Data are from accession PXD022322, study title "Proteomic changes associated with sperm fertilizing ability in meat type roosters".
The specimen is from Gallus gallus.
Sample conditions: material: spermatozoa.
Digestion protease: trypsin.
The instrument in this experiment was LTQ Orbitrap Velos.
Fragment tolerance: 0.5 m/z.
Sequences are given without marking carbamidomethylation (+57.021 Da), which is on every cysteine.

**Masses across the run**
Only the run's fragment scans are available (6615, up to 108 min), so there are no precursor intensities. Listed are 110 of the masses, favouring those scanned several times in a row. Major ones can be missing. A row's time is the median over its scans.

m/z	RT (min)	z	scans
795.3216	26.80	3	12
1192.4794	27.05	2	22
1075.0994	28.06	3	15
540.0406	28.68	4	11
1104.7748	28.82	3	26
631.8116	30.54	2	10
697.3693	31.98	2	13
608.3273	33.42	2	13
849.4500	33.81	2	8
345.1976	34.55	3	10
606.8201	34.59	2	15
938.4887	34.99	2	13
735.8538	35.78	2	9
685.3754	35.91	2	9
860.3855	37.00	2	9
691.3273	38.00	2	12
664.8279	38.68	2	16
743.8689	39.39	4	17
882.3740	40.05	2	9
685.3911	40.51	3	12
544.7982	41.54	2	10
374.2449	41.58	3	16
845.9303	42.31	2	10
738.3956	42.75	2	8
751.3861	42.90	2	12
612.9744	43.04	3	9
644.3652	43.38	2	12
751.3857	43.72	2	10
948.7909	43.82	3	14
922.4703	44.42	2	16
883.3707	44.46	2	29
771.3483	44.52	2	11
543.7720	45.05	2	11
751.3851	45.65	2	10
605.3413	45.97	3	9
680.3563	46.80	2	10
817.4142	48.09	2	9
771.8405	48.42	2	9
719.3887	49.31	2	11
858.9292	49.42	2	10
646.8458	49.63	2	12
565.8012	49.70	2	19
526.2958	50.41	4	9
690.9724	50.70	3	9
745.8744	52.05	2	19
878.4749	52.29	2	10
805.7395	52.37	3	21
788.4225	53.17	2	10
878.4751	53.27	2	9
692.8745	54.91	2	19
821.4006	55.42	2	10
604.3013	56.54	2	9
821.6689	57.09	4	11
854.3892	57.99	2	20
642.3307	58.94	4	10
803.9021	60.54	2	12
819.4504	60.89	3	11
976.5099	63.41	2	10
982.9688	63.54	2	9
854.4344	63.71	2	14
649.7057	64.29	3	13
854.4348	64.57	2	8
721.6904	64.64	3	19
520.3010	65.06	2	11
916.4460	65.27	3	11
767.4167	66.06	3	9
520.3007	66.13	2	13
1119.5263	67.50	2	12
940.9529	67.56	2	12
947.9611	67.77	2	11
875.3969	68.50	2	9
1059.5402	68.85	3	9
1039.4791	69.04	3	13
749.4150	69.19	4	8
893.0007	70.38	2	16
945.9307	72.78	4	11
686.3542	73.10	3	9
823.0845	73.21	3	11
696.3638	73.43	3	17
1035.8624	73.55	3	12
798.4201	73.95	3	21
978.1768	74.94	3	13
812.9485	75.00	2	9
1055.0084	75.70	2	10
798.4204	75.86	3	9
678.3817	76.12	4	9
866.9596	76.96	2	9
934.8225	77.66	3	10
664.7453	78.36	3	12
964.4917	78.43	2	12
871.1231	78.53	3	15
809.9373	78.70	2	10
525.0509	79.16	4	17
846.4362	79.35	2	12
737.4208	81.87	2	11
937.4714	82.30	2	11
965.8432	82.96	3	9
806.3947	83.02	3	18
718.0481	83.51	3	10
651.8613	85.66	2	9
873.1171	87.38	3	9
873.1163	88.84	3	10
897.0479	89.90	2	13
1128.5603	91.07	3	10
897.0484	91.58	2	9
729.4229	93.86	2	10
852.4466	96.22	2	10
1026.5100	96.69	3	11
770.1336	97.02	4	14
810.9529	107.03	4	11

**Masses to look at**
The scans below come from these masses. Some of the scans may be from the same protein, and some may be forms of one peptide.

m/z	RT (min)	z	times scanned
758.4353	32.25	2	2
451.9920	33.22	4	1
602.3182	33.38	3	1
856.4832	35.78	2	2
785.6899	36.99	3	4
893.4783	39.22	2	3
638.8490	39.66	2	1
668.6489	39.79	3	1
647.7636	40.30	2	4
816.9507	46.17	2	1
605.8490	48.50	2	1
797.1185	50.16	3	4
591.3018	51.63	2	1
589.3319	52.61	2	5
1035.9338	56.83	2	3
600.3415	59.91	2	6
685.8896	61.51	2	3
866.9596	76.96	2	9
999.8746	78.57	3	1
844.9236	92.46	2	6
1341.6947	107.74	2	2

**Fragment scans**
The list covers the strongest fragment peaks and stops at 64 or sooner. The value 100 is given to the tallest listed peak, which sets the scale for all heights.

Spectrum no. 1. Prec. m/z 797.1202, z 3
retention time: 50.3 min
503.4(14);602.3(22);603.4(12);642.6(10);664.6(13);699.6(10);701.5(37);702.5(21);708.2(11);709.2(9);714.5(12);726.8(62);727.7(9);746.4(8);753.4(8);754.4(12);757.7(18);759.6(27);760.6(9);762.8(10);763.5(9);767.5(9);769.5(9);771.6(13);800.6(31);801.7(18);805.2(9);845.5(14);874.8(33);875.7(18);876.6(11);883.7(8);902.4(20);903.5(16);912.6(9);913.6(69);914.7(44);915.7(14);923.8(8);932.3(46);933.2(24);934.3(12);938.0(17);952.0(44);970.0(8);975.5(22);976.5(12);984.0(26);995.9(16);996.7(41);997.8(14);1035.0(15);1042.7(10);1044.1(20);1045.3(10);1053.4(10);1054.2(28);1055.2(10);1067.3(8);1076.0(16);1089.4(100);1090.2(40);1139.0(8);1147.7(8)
Marked peaks: 503.4 = y5, 602.3 = y6, 701.5 = y7, 800.6 = y8, 913.6 = y9, 708.2 = y14^2+, 757.7 = y15^2+, 874.8 = y17^2+, 932.3 = y18^2+, 1089.4 = y21^2+, 726.8 = y21^3+, 1139.0 = y22^2+, 975.5 = b9, 1147.7 = b11, 753.4 = y22-H2O^3+, 702.5 = y7 M+1, 801.7 = y8 M+1, 914.7 = y9 M+1, 976.5 = b9 M+1
First choice: IVADKDYAVTANSKIVVVTAGVR
ID confidence: almost certain

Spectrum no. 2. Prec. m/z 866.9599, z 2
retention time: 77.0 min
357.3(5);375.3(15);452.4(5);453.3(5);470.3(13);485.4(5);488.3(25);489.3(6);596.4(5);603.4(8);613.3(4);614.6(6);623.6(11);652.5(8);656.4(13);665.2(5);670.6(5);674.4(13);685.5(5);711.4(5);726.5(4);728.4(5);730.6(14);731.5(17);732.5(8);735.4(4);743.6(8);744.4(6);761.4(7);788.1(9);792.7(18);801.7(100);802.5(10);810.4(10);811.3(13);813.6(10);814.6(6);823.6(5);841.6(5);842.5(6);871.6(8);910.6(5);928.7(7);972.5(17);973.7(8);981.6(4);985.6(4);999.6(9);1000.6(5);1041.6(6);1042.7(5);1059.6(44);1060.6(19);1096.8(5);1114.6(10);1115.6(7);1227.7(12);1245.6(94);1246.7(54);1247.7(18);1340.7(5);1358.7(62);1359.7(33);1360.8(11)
Marked peaks: 603.4 = y5, 731.5 = y6, 972.5 = y8, 1059.6 = y9, 730.6 = y12^2+, 788.1 = y13^2+, 823.6 = y14^2+, 674.4 = b6, 761.4 = b7, 801.7 = b14^2+, 841.6 = y7-H2O, 842.5 = y7-NH3, 1041.6 = y9-H2O, 656.4 = b6-H2O, 985.6 = b9-NH3, 375.3 = y3 or b4, 470.3 = b5-H2O or y4-H2O, 488.3 = b5 or y4, 623.6 = y10^2+ or b11^2+, 1227.7 = b11-H2O or y10-H2O, 1245.6 = y10 or b11, 1358.7 = y11 or b12, 732.5 = y6 M+1, 973.7 = y8 M+1, 1060.6 = y9 M+1
First choice: SADTLWSIQKDLKDL
ID confidence: almost certain

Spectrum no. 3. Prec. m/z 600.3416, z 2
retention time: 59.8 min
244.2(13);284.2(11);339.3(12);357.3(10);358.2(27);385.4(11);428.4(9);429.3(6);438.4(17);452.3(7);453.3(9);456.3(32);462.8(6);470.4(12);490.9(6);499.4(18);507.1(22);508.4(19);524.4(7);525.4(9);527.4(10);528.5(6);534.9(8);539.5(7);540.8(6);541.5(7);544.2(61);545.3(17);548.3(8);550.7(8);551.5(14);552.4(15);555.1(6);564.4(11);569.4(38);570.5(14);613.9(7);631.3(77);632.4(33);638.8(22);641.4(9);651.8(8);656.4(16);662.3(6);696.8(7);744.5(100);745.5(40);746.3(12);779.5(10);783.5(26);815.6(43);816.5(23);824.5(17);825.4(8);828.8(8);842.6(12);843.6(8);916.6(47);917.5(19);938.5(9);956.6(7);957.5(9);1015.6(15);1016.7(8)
Marked peaks: 244.2 = y2, 358.2 = y3, 544.2 = y4, 631.3 = y5, 744.5 = y6, 815.6 = y7, 916.6 = y8, 1015.6 = y9, 284.2 = b3, 456.3 = b5, 569.4 = b6, 656.4 = b7, 842.6 = b8, 956.6 = b9, 438.4 = b5-H2O, 824.5 = b8-H2O, 938.5 = b9-H2O, 357.3 = a4, 541.5 = a6, 545.3 = y4 M+1, 570.5 = b6 M+1, 632.4 = y5 M+1, 745.5 = y6 M+1, 816.5 = y7 M+1, 825.4 = b8-H2O M+1, 843.6 = b8 M+1, 917.5 = y8 M+1, 1016.7 = y9 M+1
First choice: LAVTAISWNPK
ID confidence: almost certain

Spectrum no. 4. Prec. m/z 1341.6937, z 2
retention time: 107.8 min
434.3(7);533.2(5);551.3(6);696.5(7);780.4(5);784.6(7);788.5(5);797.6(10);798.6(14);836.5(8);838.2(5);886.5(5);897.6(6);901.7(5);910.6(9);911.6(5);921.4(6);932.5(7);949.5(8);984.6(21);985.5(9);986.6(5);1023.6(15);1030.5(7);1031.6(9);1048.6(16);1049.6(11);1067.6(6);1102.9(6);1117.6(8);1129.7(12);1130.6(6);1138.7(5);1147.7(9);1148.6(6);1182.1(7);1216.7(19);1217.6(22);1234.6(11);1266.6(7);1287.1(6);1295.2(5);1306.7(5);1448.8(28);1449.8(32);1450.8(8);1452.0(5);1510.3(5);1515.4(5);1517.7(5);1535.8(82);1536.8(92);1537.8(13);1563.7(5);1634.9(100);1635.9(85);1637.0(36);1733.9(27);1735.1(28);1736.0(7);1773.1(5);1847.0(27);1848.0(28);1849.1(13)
Marked peaks: 434.3 = y3, 533.2 = y4, 696.5 = y5, 797.6 = y6, 910.6 = y7, 1023.6 = y8, 1138.7 = y9, 1448.8 = y12, 1535.8 = y13, 1634.9 = y14, 1733.9 = y15, 1847.0 = y16, 836.5 = b7, 949.5 = b8, 1048.6 = b9, 1147.7 = b10, 1234.6 = b11, 1773.1 = b16, 780.4 = y6-NH3, 1517.7 = y13-H2O, 932.5 = b8-NH3, 1030.5 = b9-H2O, 1129.7 = b10-H2O, 1217.6 = b11-NH3, 921.4 = a8, 1031.6 = b9-NH3 or y18^2+, 1216.7 = y21^2+ or b11-H2O, 911.6 = y7 M+1, 1049.6 = b9 M+1, 1148.6 = b10 M+1, 1449.8 = y12 M+1, 1536.8 = y13 M+1, 1635.9 = y14 M+1, 1735.1 = y15 M+1, 1848.0 = y16 M+1
First choice: YSPNCTILVVSNPVDILTYVTWK
ID confidence: almost certain

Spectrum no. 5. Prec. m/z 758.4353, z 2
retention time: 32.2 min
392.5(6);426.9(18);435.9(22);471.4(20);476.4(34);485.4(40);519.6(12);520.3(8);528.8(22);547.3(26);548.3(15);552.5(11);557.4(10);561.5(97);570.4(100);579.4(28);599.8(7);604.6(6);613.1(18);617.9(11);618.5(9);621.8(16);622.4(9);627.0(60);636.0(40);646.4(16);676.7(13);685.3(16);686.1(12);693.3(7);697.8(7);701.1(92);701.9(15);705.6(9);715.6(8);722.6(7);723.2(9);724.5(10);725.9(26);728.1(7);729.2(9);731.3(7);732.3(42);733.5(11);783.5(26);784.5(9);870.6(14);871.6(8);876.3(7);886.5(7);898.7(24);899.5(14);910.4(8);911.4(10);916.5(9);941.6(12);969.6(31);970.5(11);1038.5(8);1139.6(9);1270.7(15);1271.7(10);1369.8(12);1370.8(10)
Marked peaks: 733.5 = y7, 870.6 = y8, 969.6 = y9, 783.5 = b6, 528.8 = b9^2+, 1270.7 = b11, 1369.8 = b12, 1038.5 = b9-H2O, 1139.6 = b10-H2O, 618.5 = a5, 941.6 = a8, 435.9 = y8^2+ or b7^2+, 476.4 = y9-H2O^2+ or b8-H2O^2+, 485.4 = y9^2+ or b8^2+, 547.3 = y5 or b4, 636.0 = b11^2+ or y11-H2O^2+, 646.4 = b5 or y6, 784.5 = b6 M+1, 871.6 = y8 M+1, 970.5 = y9 M+1, 1370.8 = b12 M+1
First choice: NLYRVHSVSTLVK
ID confidence: almost certain

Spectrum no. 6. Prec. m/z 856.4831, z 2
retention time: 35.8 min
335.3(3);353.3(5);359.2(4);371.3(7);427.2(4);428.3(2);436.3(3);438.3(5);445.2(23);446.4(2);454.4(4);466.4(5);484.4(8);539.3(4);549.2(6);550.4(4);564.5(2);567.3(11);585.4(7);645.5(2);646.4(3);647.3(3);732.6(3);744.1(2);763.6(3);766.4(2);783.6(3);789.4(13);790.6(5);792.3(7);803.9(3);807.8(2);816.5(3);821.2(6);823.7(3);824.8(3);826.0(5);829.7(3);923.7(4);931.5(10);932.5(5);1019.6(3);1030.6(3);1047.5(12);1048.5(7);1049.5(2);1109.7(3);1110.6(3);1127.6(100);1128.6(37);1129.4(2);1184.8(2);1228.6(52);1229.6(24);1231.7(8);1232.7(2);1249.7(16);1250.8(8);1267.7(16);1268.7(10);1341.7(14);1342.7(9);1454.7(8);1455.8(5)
Marked peaks: 445.2 = y4, 645.5 = y6, 789.4 = y8, 931.5 = y10, 1030.6 = y11, 1127.6 = y12, 564.5 = y12^2+, 1228.6 = y13, 1341.7 = y14, 1454.7 = y15, 371.3 = b3, 484.4 = b4, 585.4 = b5, 923.7 = b9, 1267.7 = b13, 427.2 = y4-H2O, 1109.7 = y12-H2O, 1110.6 = y12-NH3, 353.3 = b3-H2O, 567.3 = b5-H2O, 763.6 = b7-H2O, 1249.7 = b13-H2O, 446.4 = y4 M+1, 790.6 = y8 M+1, 932.5 = y10 M+1, 1128.6 = y12 M+1, 1229.6 = y13 M+1, 1268.7 = b13 M+1, 1342.7 = y14 M+1, 1455.8 = y15 M+1
First choice: EKLITPVAAGSTVPSNK
ID confidence: almost certain

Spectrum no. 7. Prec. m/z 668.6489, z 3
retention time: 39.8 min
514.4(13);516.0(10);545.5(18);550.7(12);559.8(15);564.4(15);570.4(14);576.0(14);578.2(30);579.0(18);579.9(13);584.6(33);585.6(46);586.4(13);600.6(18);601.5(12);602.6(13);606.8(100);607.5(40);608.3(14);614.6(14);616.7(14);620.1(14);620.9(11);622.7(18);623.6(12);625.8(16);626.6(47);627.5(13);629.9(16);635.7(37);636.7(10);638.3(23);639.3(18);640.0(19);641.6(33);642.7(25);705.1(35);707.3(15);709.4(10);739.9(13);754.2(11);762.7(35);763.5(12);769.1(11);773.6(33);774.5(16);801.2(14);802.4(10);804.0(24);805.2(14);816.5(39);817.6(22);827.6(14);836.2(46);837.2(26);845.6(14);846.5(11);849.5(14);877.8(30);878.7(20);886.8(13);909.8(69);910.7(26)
Marked peaks: 626.6 = y5, 773.6 = y6, 886.8 = y7, 516.0 = y9^2+, 584.6 = y10^2+, 705.1 = y12^2+, 762.7 = y13^2+, 836.2 = y14^2+, 909.8 = y15^2+, 709.4 = b6, 559.8 = b10^2+, 627.5 = y5 M+1, 774.5 = y6 M+1
First choice: GEM[Oxidation]M[Oxidation]DLQHGSLFLQTHK
ID confidence: almost certain

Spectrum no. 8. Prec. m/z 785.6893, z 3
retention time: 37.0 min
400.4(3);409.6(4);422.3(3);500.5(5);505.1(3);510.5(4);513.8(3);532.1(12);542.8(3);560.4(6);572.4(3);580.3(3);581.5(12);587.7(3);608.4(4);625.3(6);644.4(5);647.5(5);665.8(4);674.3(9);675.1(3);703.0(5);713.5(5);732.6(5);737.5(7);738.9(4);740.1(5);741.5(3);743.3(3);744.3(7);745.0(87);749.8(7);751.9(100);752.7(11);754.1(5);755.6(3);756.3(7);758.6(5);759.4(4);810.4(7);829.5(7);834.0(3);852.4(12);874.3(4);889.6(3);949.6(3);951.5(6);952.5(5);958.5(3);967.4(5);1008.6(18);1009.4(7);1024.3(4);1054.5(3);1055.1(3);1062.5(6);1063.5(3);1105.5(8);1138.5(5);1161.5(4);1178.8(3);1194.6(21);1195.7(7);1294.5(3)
Marked peaks: 422.3 = y4, 608.4 = y5, 737.5 = y6, 852.4 = y7, 951.5 = y8, 1008.6 = y9, 1194.6 = y11, 647.5 = y12^2+, 400.4 = b3, 644.4 = b5, 1062.5 = b9, 532.1 = b9^2+, 1161.5 = b10, 581.5 = b10^2+, 674.3 = b12^2+, 751.9 = b14^2+, 1063.5 = b9 M+1, 1195.7 = y11 M+1
First choice: KRDEDTSTEVGEGVDEWSTSK
ID confidence: almost certain

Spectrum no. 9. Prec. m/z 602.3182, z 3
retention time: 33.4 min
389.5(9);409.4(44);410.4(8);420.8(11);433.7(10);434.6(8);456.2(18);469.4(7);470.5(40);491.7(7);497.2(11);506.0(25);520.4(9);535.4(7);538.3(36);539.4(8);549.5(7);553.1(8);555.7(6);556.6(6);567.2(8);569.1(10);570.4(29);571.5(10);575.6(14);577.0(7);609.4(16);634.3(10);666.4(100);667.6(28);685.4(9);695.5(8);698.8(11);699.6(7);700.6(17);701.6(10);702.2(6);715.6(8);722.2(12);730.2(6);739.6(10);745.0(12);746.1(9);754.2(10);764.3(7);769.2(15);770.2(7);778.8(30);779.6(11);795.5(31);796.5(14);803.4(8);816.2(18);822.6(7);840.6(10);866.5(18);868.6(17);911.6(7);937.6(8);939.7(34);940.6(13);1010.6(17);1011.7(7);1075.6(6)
Marked peaks: 409.4 = y3, 538.3 = y4, 609.4 = y5, 666.4 = y6, 795.5 = y7, 866.5 = y8, 433.7 = y8^2+, 937.6 = y9, 469.4 = y9^2+, 700.6 = b6, 868.6 = b8, 939.7 = b9, 470.5 = b9^2+, 1010.6 = b10, 506.0 = b10^2+, 570.4 = b11^2+, 816.2 = b16^2+, 520.4 = y4-H2O, 410.4 = y3 M+1, 539.4 = y4 M+1, 667.6 = y6 M+1, 701.6 = b6 M+1, 796.5 = y7 M+1, 940.6 = b9 M+1, 1011.7 = b10 M+1
First choice: VTVRPFPAAAEGAEPHR
ID confidence: almost certain

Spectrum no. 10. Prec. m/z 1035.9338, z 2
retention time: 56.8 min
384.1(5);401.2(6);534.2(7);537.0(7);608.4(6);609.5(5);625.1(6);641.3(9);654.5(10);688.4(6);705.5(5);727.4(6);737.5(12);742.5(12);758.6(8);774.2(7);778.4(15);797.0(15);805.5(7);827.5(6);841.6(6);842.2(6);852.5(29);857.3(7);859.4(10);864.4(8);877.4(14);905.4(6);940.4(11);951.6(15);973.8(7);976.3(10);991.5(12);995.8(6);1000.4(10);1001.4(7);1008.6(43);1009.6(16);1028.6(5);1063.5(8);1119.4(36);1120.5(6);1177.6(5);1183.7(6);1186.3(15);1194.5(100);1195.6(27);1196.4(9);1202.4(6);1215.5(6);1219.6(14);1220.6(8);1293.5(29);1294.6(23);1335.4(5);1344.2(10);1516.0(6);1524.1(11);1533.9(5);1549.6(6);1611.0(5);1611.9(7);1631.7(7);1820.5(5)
Against scan 8, this peptide measures about 284.19 Da lighter. Shared peaks include scan 8's y5, y6, y7, y8, y9 and y11. Shifted by that mass: scan 8's b9 to 778.4 (b7 here), b10 to 877.4 (b8 here).
Marked peaks: 608.4 = y5, 737.5 = y6, 852.5 = y7, 951.6 = y8, 1008.6 = y9, 1194.5 = y11, 1293.5 = y12, 1524.1 = y14, 1611.0 = y15, 778.4 = b7, 877.4 = b8, 1063.5 = b10, 1219.6 = b12, 991.5 = y9-NH3, 1177.6 = y11-NH3, 797.0 = y15-H2O^2+, 859.4 = b8-H2O, 1631.7 = b15-H2O, 1009.6 = y9 M+1, 1195.6 = y11 M+1, 1220.6 = b12 M+1, 1294.6 = y12 M+1
First choice: DEDTSTEVGEGVDEWSTSK
ID confidence: almost certain

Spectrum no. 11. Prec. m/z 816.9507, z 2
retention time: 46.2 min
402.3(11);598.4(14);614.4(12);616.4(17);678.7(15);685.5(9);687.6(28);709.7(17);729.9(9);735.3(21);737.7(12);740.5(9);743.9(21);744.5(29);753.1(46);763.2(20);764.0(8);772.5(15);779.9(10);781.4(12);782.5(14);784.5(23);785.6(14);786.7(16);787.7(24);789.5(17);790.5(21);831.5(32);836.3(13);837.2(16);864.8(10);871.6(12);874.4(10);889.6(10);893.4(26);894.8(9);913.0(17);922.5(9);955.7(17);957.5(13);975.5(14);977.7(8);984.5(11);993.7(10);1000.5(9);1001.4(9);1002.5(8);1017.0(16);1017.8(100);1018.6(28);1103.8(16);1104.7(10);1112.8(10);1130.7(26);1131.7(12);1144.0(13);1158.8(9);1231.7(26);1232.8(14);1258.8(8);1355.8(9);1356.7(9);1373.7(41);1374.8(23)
Marked peaks: 744.5 = y6, 831.5 = y7, 1017.8 = y8, 1130.7 = y9, 1231.7 = y10, 753.1 = y13^2+, 402.3 = b4, 616.4 = b6, 889.6 = b8, 1258.8 = b11, 1373.7 = b12, 614.4 = y5-NH3, 1000.5 = y8-NH3, 598.4 = b6-H2O, 784.5 = b7-H2O, 984.5 = b9-H2O, 1355.8 = b12-H2O, 785.6 = b7-H2O M+1, 1018.6 = y8 M+1, 1131.7 = y9 M+1, 1232.8 = y10 M+1, 1374.8 = b12 M+1
First choice: KSADTLWSIQKDLK
ID confidence: almost certain

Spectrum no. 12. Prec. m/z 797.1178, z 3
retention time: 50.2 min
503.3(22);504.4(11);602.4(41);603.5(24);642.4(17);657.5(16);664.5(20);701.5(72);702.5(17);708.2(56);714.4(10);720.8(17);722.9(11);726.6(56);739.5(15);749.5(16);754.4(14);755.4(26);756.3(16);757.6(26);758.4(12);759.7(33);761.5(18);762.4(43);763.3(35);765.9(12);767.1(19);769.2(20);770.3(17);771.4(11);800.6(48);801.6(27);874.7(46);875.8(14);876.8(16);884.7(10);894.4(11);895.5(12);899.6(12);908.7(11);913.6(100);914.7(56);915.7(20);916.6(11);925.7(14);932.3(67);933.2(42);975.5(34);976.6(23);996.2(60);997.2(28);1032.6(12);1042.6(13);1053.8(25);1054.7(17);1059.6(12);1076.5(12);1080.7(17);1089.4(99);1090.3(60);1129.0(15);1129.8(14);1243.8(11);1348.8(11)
The same precursor as scan 1 and at about the same time. Recurring here: scan 1's y8, y9, y14^2+, y15^2+, y17^2+, y18^2+, y21^2+ and y21^3+.
Marked peaks: 503.3 = y5, 602.4 = y6, 701.5 = y7, 800.6 = y8, 913.6 = y9, 657.5 = y13^2+, 708.2 = y14^2+, 757.6 = y15^2+, 874.7 = y17^2+, 932.3 = y18^2+, 996.2 = y19^2+, 1053.8 = y20^2+, 1089.4 = y21^2+, 726.6 = y21^3+, 759.7 = y22^3+, 642.4 = b6, 975.5 = b9, 1076.5 = b10, 1348.8 = b13, 894.4 = b17^2+, 702.5 = y7 M+1, 801.6 = y8 M+1, 914.7 = y9 M+1, 976.6 = b9 M+1
First choice: IVADKDYAVTANSKIVVVTAGVR
ID confidence: almost certain

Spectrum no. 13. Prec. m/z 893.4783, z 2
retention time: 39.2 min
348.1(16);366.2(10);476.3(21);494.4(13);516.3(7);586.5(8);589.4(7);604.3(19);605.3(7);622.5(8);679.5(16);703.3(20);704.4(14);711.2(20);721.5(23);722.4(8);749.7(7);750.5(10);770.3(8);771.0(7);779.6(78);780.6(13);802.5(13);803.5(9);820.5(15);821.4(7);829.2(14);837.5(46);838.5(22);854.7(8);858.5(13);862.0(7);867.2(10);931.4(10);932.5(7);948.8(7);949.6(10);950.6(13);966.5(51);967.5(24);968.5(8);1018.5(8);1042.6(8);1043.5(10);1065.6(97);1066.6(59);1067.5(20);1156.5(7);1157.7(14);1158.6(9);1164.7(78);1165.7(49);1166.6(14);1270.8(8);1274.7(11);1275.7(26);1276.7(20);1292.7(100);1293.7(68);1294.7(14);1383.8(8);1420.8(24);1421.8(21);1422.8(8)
Marked peaks: 516.3 = y4, 679.5 = y5, 750.5 = y6, 837.5 = y7, 966.5 = y8, 1065.6 = y9, 1164.7 = y10, 1292.7 = y11, 1420.8 = y12, 711.2 = y12^2+, 779.6 = y13^2+, 829.2 = y14^2+, 366.2 = b3, 494.4 = b4, 622.5 = b5, 721.5 = b6, 820.5 = b7, 949.6 = b8, 1270.8 = b11, 1274.7 = y11-H2O, 1275.7 = y11-NH3, 348.1 = b3-H2O, 476.3 = b4-H2O, 604.3 = b5-H2O, 802.5 = b7-H2O, 931.4 = b8-H2O, 1018.5 = b9-H2O, 722.4 = b6 M+1, 821.4 = b7 M+1, 838.5 = y7 M+1, 967.5 = y8 M+1, 1066.6 = y9 M+1, 1165.7 = y10 M+1, 1276.7 = y11-NH3 M+1, 1293.7 = y11 M+1, 1421.8 = y12 M+1
First choice: EVHKQVVESAYEVIR
ID confidence: almost certain

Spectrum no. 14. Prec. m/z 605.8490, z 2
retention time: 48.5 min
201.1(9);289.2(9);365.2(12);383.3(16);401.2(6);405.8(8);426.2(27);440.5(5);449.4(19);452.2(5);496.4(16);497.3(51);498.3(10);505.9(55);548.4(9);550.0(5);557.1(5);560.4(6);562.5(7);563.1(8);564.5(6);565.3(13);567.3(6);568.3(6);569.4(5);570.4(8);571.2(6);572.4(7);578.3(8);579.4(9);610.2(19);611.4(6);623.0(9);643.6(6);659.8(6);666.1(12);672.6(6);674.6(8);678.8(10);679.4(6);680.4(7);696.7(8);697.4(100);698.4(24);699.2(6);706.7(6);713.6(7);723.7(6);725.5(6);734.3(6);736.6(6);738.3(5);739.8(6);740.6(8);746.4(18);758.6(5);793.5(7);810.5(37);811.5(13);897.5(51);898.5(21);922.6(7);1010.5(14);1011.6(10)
Marked peaks: 289.2 = y2, 426.2 = y3, 497.3 = y4, 697.4 = y6, 810.5 = y7, 405.8 = y7^2+, 897.5 = y8, 449.4 = y8^2+, 1010.5 = y9, 505.9 = y9^2+, 562.5 = y10^2+, 201.1 = b2, 401.2 = b4, 922.6 = b9, 679.4 = y6-H2O, 680.4 = y6-NH3, 793.5 = y7-NH3, 383.3 = b4-H2O, 498.3 = y4 M+1, 698.4 = y6 M+1, 811.5 = y7 M+1, 898.5 = y8 M+1, 1011.6 = y9 M+1
First choice: SLLSLSLAHNR
ID confidence: almost certain

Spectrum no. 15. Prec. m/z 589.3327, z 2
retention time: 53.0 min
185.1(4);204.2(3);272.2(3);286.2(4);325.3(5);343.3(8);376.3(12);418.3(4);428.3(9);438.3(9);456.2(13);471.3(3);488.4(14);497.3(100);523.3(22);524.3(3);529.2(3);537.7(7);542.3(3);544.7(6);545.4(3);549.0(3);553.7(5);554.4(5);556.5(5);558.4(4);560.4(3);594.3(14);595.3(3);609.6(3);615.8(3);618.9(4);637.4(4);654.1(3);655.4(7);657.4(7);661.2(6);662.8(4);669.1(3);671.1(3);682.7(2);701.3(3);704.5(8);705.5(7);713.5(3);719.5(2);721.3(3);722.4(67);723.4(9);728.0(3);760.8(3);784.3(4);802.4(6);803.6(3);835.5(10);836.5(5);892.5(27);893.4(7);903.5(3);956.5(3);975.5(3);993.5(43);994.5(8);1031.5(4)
Marked peaks: 204.2 = y2, 376.3 = y4, 523.3 = y5, 594.3 = y6, 722.4 = y7, 835.5 = y8, 418.3 = y8^2+, 892.5 = y9, 993.5 = y10, 497.3 = y10^2+, 185.1 = b2, 286.2 = b3, 343.3 = b4, 456.2 = b5, 655.4 = b7, 802.4 = b8, 903.5 = b9, 1031.5 = b11, 975.5 = y10-H2O, 488.4 = y10-H2O^2+, 325.3 = b4-H2O, 438.3 = b5-H2O, 637.4 = b7-H2O, 956.5 = b10-H2O, 428.3 = a5, 524.3 = y5 M+1, 595.3 = y6 M+1, 723.4 = y7 M+1, 803.6 = b8 M+1, 836.5 = y8 M+1, 893.4 = y9 M+1, 994.5 = y10 M+1
First choice: AITGIQAFTAGK
ID confidence: almost certain

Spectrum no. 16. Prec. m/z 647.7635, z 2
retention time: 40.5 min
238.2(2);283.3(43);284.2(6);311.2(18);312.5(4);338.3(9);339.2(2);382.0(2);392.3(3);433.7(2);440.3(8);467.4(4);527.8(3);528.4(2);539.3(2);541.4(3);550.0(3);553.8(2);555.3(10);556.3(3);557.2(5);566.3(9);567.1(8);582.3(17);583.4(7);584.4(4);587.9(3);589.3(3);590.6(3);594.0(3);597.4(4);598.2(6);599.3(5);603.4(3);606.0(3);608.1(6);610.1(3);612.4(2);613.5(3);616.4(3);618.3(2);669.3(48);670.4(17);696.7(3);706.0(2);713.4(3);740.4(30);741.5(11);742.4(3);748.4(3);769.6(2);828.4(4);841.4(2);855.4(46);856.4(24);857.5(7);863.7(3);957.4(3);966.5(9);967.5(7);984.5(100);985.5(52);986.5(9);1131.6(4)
Marked peaks: 338.3 = y2, 467.4 = y3, 582.3 = y4, 669.3 = y5, 740.4 = y6, 855.4 = y7, 984.5 = y8, 1131.6 = y9, 566.3 = y9^2+, 311.2 = b2, 440.3 = b3, 555.3 = b4, 713.4 = b6, 828.4 = b7, 957.4 = b8, 966.5 = y8-H2O, 283.3 = a2, 556.3 = b4 M+1, 583.4 = y4 M+1, 670.4 = y5 M+1, 741.5 = y6 M+1, 856.4 = y7 M+1, 985.5 = y8 M+1
First choice: YFEDASDEYR
ID confidence: almost certain

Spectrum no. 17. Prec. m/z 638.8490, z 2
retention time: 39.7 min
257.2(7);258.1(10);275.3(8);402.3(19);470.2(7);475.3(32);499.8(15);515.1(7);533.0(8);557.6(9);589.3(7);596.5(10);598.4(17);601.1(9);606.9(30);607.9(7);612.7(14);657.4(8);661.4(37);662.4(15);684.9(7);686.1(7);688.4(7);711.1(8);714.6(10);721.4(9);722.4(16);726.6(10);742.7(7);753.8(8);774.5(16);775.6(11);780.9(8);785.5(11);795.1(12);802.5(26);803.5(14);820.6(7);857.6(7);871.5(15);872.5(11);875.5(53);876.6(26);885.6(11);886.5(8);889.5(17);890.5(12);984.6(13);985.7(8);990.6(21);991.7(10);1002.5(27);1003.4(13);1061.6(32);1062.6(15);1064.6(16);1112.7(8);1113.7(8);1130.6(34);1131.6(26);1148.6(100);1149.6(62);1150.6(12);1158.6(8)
Compared with scan 11, this peptide measures about 356.20 Da lighter. Shared peaks include that scan's b4 and b8. Moved by the same mass: scan 11's y7 to 475.3 (y4 here), y8 to 661.4 (y5 here), y9 to 774.5 (y6 here), y10 to 875.5 (y7 here).
Marked peaks: 275.3 = y2, 475.3 = y4, 661.4 = y5, 774.5 = y6, 875.5 = y7, 990.6 = y8, 1061.6 = y9, 1148.6 = y10, 402.3 = b4, 802.5 = b7, 889.5 = b8, 1002.5 = b9, 1130.6 = b10, 257.2 = y2-H2O, 258.1 = y2-NH3, 857.6 = y7-H2O, 598.4 = b6-H2O, 785.5 = b7-NH3, 871.5 = b8-H2O, 984.6 = b9-H2O, 1112.7 = b10-H2O, 1113.7 = b10-NH3, 662.4 = y5 M+1, 803.5 = b7 M+1, 876.6 = y7 M+1, 890.5 = b8 M+1, 991.7 = y8 M+1, 1003.4 = b9 M+1, 1062.6 = y9 M+1, 1149.6 = y10 M+1
First choice: KSADTLWSIQK
ID confidence: almost certain

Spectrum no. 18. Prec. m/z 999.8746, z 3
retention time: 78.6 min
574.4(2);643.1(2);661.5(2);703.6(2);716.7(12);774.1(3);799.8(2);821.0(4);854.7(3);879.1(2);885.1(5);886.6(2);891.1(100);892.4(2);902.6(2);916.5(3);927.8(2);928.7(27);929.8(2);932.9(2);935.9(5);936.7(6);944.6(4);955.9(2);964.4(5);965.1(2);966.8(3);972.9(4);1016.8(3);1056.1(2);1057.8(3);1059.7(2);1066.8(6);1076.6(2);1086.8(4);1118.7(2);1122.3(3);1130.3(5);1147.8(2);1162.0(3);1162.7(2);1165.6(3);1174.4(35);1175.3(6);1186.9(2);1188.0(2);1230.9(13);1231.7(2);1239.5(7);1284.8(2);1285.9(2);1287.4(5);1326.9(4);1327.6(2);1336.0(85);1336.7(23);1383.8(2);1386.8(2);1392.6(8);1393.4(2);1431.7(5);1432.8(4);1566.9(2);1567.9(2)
Marked peaks: 574.4 = y5, 944.6 = y8, 1284.8 = y11, 1431.7 = y12, 716.7 = y12^2+, 774.1 = y13^2+, 1066.8 = y18^2+, 1174.4 = y20^2+, 1230.9 = y21^2+, 1287.4 = y22^2+, 1336.0 = y23^2+, 891.1 = y23^3+, 928.7 = y24^3+, 1566.9 = b14, 1285.9 = y11 M+1, 1432.8 = y12 M+1, 1567.9 = b14 M+1
First choice: TIIPLISQCTPKVDFPQDQLEKLTGR
ID confidence: almost certain

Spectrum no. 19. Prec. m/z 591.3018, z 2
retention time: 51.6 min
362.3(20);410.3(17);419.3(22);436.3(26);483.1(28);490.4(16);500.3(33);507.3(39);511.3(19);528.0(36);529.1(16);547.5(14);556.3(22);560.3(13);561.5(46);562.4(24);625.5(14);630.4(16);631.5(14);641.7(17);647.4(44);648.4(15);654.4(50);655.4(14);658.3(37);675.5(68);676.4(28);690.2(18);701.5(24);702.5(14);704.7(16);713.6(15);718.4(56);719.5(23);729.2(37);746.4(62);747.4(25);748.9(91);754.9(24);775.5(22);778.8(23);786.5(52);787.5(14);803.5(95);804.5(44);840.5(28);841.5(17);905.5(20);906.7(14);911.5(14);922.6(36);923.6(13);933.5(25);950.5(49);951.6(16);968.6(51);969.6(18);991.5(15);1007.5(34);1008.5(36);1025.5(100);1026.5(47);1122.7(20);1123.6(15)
Marked peaks: 436.3 = y4, 507.3 = y5, 654.4 = y6, 840.5 = y7, 911.5 = y8, 968.6 = y9, 1025.5 = y10, 675.5 = b6, 746.4 = b7, 803.5 = b8, 950.5 = b9, 1007.5 = b10, 419.3 = y4-NH3, 511.3 = b5-NH3, 933.5 = b9-NH3, 775.5 = a8, 655.4 = y6 M+1, 676.4 = b6 M+1, 747.4 = b7 M+1, 804.5 = b8 M+1, 841.5 = y7 M+1, 951.6 = b9 M+1, 969.6 = y9 M+1, 1026.5 = y10 M+1
First choice: RGGAWFAGFGR
ID confidence: almost certain

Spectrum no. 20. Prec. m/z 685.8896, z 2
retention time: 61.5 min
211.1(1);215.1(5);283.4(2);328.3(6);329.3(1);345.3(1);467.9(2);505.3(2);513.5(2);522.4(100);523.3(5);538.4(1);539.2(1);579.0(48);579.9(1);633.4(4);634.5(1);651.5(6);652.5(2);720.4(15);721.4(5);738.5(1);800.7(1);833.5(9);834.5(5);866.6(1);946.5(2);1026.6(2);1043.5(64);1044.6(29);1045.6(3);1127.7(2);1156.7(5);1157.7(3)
Marked peaks: 345.3 = y3, 505.3 = y4, 720.4 = y6, 833.5 = y7, 946.5 = y8, 1043.5 = y9, 522.4 = y9^2+, 1156.7 = y10, 579.0 = y10^2+, 215.1 = b2, 538.4 = b5, 651.5 = b6, 738.5 = b7, 866.6 = b8, 1127.7 = b10, 652.5 = b6 M+1, 721.4 = y6 M+1, 834.5 = y7 M+1, 1044.6 = y9 M+1, 1157.7 = y10 M+1
First choice: TIIPLISQCTPK
ID confidence: almost certain

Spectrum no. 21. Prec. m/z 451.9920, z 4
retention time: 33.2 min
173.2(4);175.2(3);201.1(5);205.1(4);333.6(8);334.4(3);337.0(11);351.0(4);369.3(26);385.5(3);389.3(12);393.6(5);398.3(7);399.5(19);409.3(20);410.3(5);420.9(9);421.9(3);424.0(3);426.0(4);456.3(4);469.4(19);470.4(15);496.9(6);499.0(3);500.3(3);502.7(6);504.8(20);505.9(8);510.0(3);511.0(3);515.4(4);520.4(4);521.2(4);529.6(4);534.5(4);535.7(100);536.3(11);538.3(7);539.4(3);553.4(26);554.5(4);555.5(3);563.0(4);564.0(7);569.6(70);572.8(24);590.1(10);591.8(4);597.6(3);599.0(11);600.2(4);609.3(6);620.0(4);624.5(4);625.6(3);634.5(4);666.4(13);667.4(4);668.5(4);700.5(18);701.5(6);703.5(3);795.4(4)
Same neutral mass as scan 9, at another charge and at about the same time. The peaks in common include scan 9's b6, y3, y4, y5, y6, y7 and y9^2+.
Marked peaks: 175.2 = y1, 409.3 = y3, 538.3 = y4, 609.3 = y5, 666.4 = y6, 333.6 = y6^2+, 795.4 = y7, 469.4 = y9^2+, 504.8 = y10^2+, 337.0 = y10^3+, 369.3 = y11^3+, 535.7 = y15^3+, 569.6 = y16^3+, 201.1 = b2, 456.3 = b4, 700.5 = b6, 399.5 = b7^2+, 599.0 = b12^2+, 536.3 = b5-NH3, 590.1 = b12-H2O^2+, 173.2 = a2, 553.4 = b5 or y11^2+, 410.3 = y3 M+1, 539.4 = y4 M+1, 667.4 = y6 M+1, 701.5 = b6 M+1
First choice: VTVRPFPAAAEGAEPHR
ID confidence: almost certain

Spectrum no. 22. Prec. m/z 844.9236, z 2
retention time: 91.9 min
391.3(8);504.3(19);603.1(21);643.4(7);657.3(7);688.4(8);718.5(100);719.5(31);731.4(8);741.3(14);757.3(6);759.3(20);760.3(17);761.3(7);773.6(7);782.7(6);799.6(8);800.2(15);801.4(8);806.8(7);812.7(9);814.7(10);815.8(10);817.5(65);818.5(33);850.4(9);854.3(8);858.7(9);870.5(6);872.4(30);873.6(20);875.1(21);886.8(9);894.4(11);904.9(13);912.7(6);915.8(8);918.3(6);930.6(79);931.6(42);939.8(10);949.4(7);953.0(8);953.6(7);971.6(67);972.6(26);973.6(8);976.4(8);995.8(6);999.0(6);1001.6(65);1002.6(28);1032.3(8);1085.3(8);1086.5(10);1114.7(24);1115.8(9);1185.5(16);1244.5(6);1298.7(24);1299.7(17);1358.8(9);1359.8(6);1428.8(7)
Marked peaks: 391.3 = y3, 504.3 = y4, 718.5 = y6, 817.5 = y7, 930.6 = y8, 1001.6 = y9, 1114.7 = y10, 1358.8 = y12, 688.4 = b6, 759.3 = b7, 872.4 = b8, 971.6 = b9, 1086.5 = b10, 1185.5 = b11, 1298.7 = b12, 741.3 = b7-H2O, 731.4 = a7, 719.5 = y6 M+1, 818.5 = y7 M+1, 873.6 = b8 M+1, 931.6 = y8 M+1, 972.6 = b9 M+1, 1002.6 = y9 M+1, 1115.8 = y10 M+1, 1299.7 = b12 M+1, 1359.8 = y12 M+1
First choice: GLCDELALVDVLEDK
ID confidence: almost certain

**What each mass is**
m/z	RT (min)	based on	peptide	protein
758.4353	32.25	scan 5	NLYRVHSVSTLVK	LDHB
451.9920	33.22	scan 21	VTVRPFPAAAEGAEPHR	LRRC71
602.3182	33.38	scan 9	VTVRPFPAAAEGAEPHR	LRRC71
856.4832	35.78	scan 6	EKLITPVAAGSTVPSNK	LDHB
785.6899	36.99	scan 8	KRDEDTSTEVGEGVDEWSTSK	DNAI1
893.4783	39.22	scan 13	EVHKQVVESAYEVIR	LDHB
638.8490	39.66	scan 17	KSADTLWSIQK	LDHB
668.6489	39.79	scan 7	GEM[Oxidation]M[Oxidation]DLQHGSLFLQTHK	LDHB
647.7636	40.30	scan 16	YFEDASDEYR	DNAI1
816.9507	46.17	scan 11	KSADTLWSIQKDLK	LDHB
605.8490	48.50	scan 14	SLLSLSLAHNR	LRRC71
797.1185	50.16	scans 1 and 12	IVADKDYAVTANSKIVVVTAGVR	LDHB
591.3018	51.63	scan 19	RGGAWFAGFGR	NDUFV1
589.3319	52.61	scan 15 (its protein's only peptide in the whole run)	AITGIQAFTAGK	GCDH (rests on one peptide)
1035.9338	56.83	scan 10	DEDTSTEVGEGVDEWSTSK	DNAI1
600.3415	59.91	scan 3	LAVTAISWNPK	DNAI1
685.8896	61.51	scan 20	TIIPLISQCTPK	MDH2
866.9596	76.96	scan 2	SADTLWSIQKDLKDL	LDHB
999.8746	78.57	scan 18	TIIPLISQCTPKVDFPQDQLEKLTGR	MDH2
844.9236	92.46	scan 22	GLCDELALVDVLEDK	LDHB
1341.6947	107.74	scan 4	YSPNCTILVVSNPVDILTYVTWK	LDHB

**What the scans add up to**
- Scans 1, 2, 4, 5, 6, 7, 11, 12, 13, 17 and 22: 10 peptides of L-lactate dehydrogenase B chain (LDHB, P00337). These scans cover residues 6-22, 43-57, 60-99, 127-149, 229-243, 266-278 and 318-333 of its 333 residues.
- Scans 3, 8, 10 and 16: 4 peptides of Dynein axonemal intermediate chain 1 (DNAI1, A0A8V0Y1Q2). These scans cover residues 37-57, 317-326 and 346-356 of its 722 residues.
- Scans 9, 14 and 21: 2 peptides of Leucine rich repeat containing 71 (LRRC71, A0A8V1AHU3). These scans cover residues 39-55 and 213-223 of its 436 residues.
- Scans 18 and 20: 2 peptides of Malate dehydrogenase (MDH2, E1BVT3). These scans cover residues 203-228 of its 337 residues.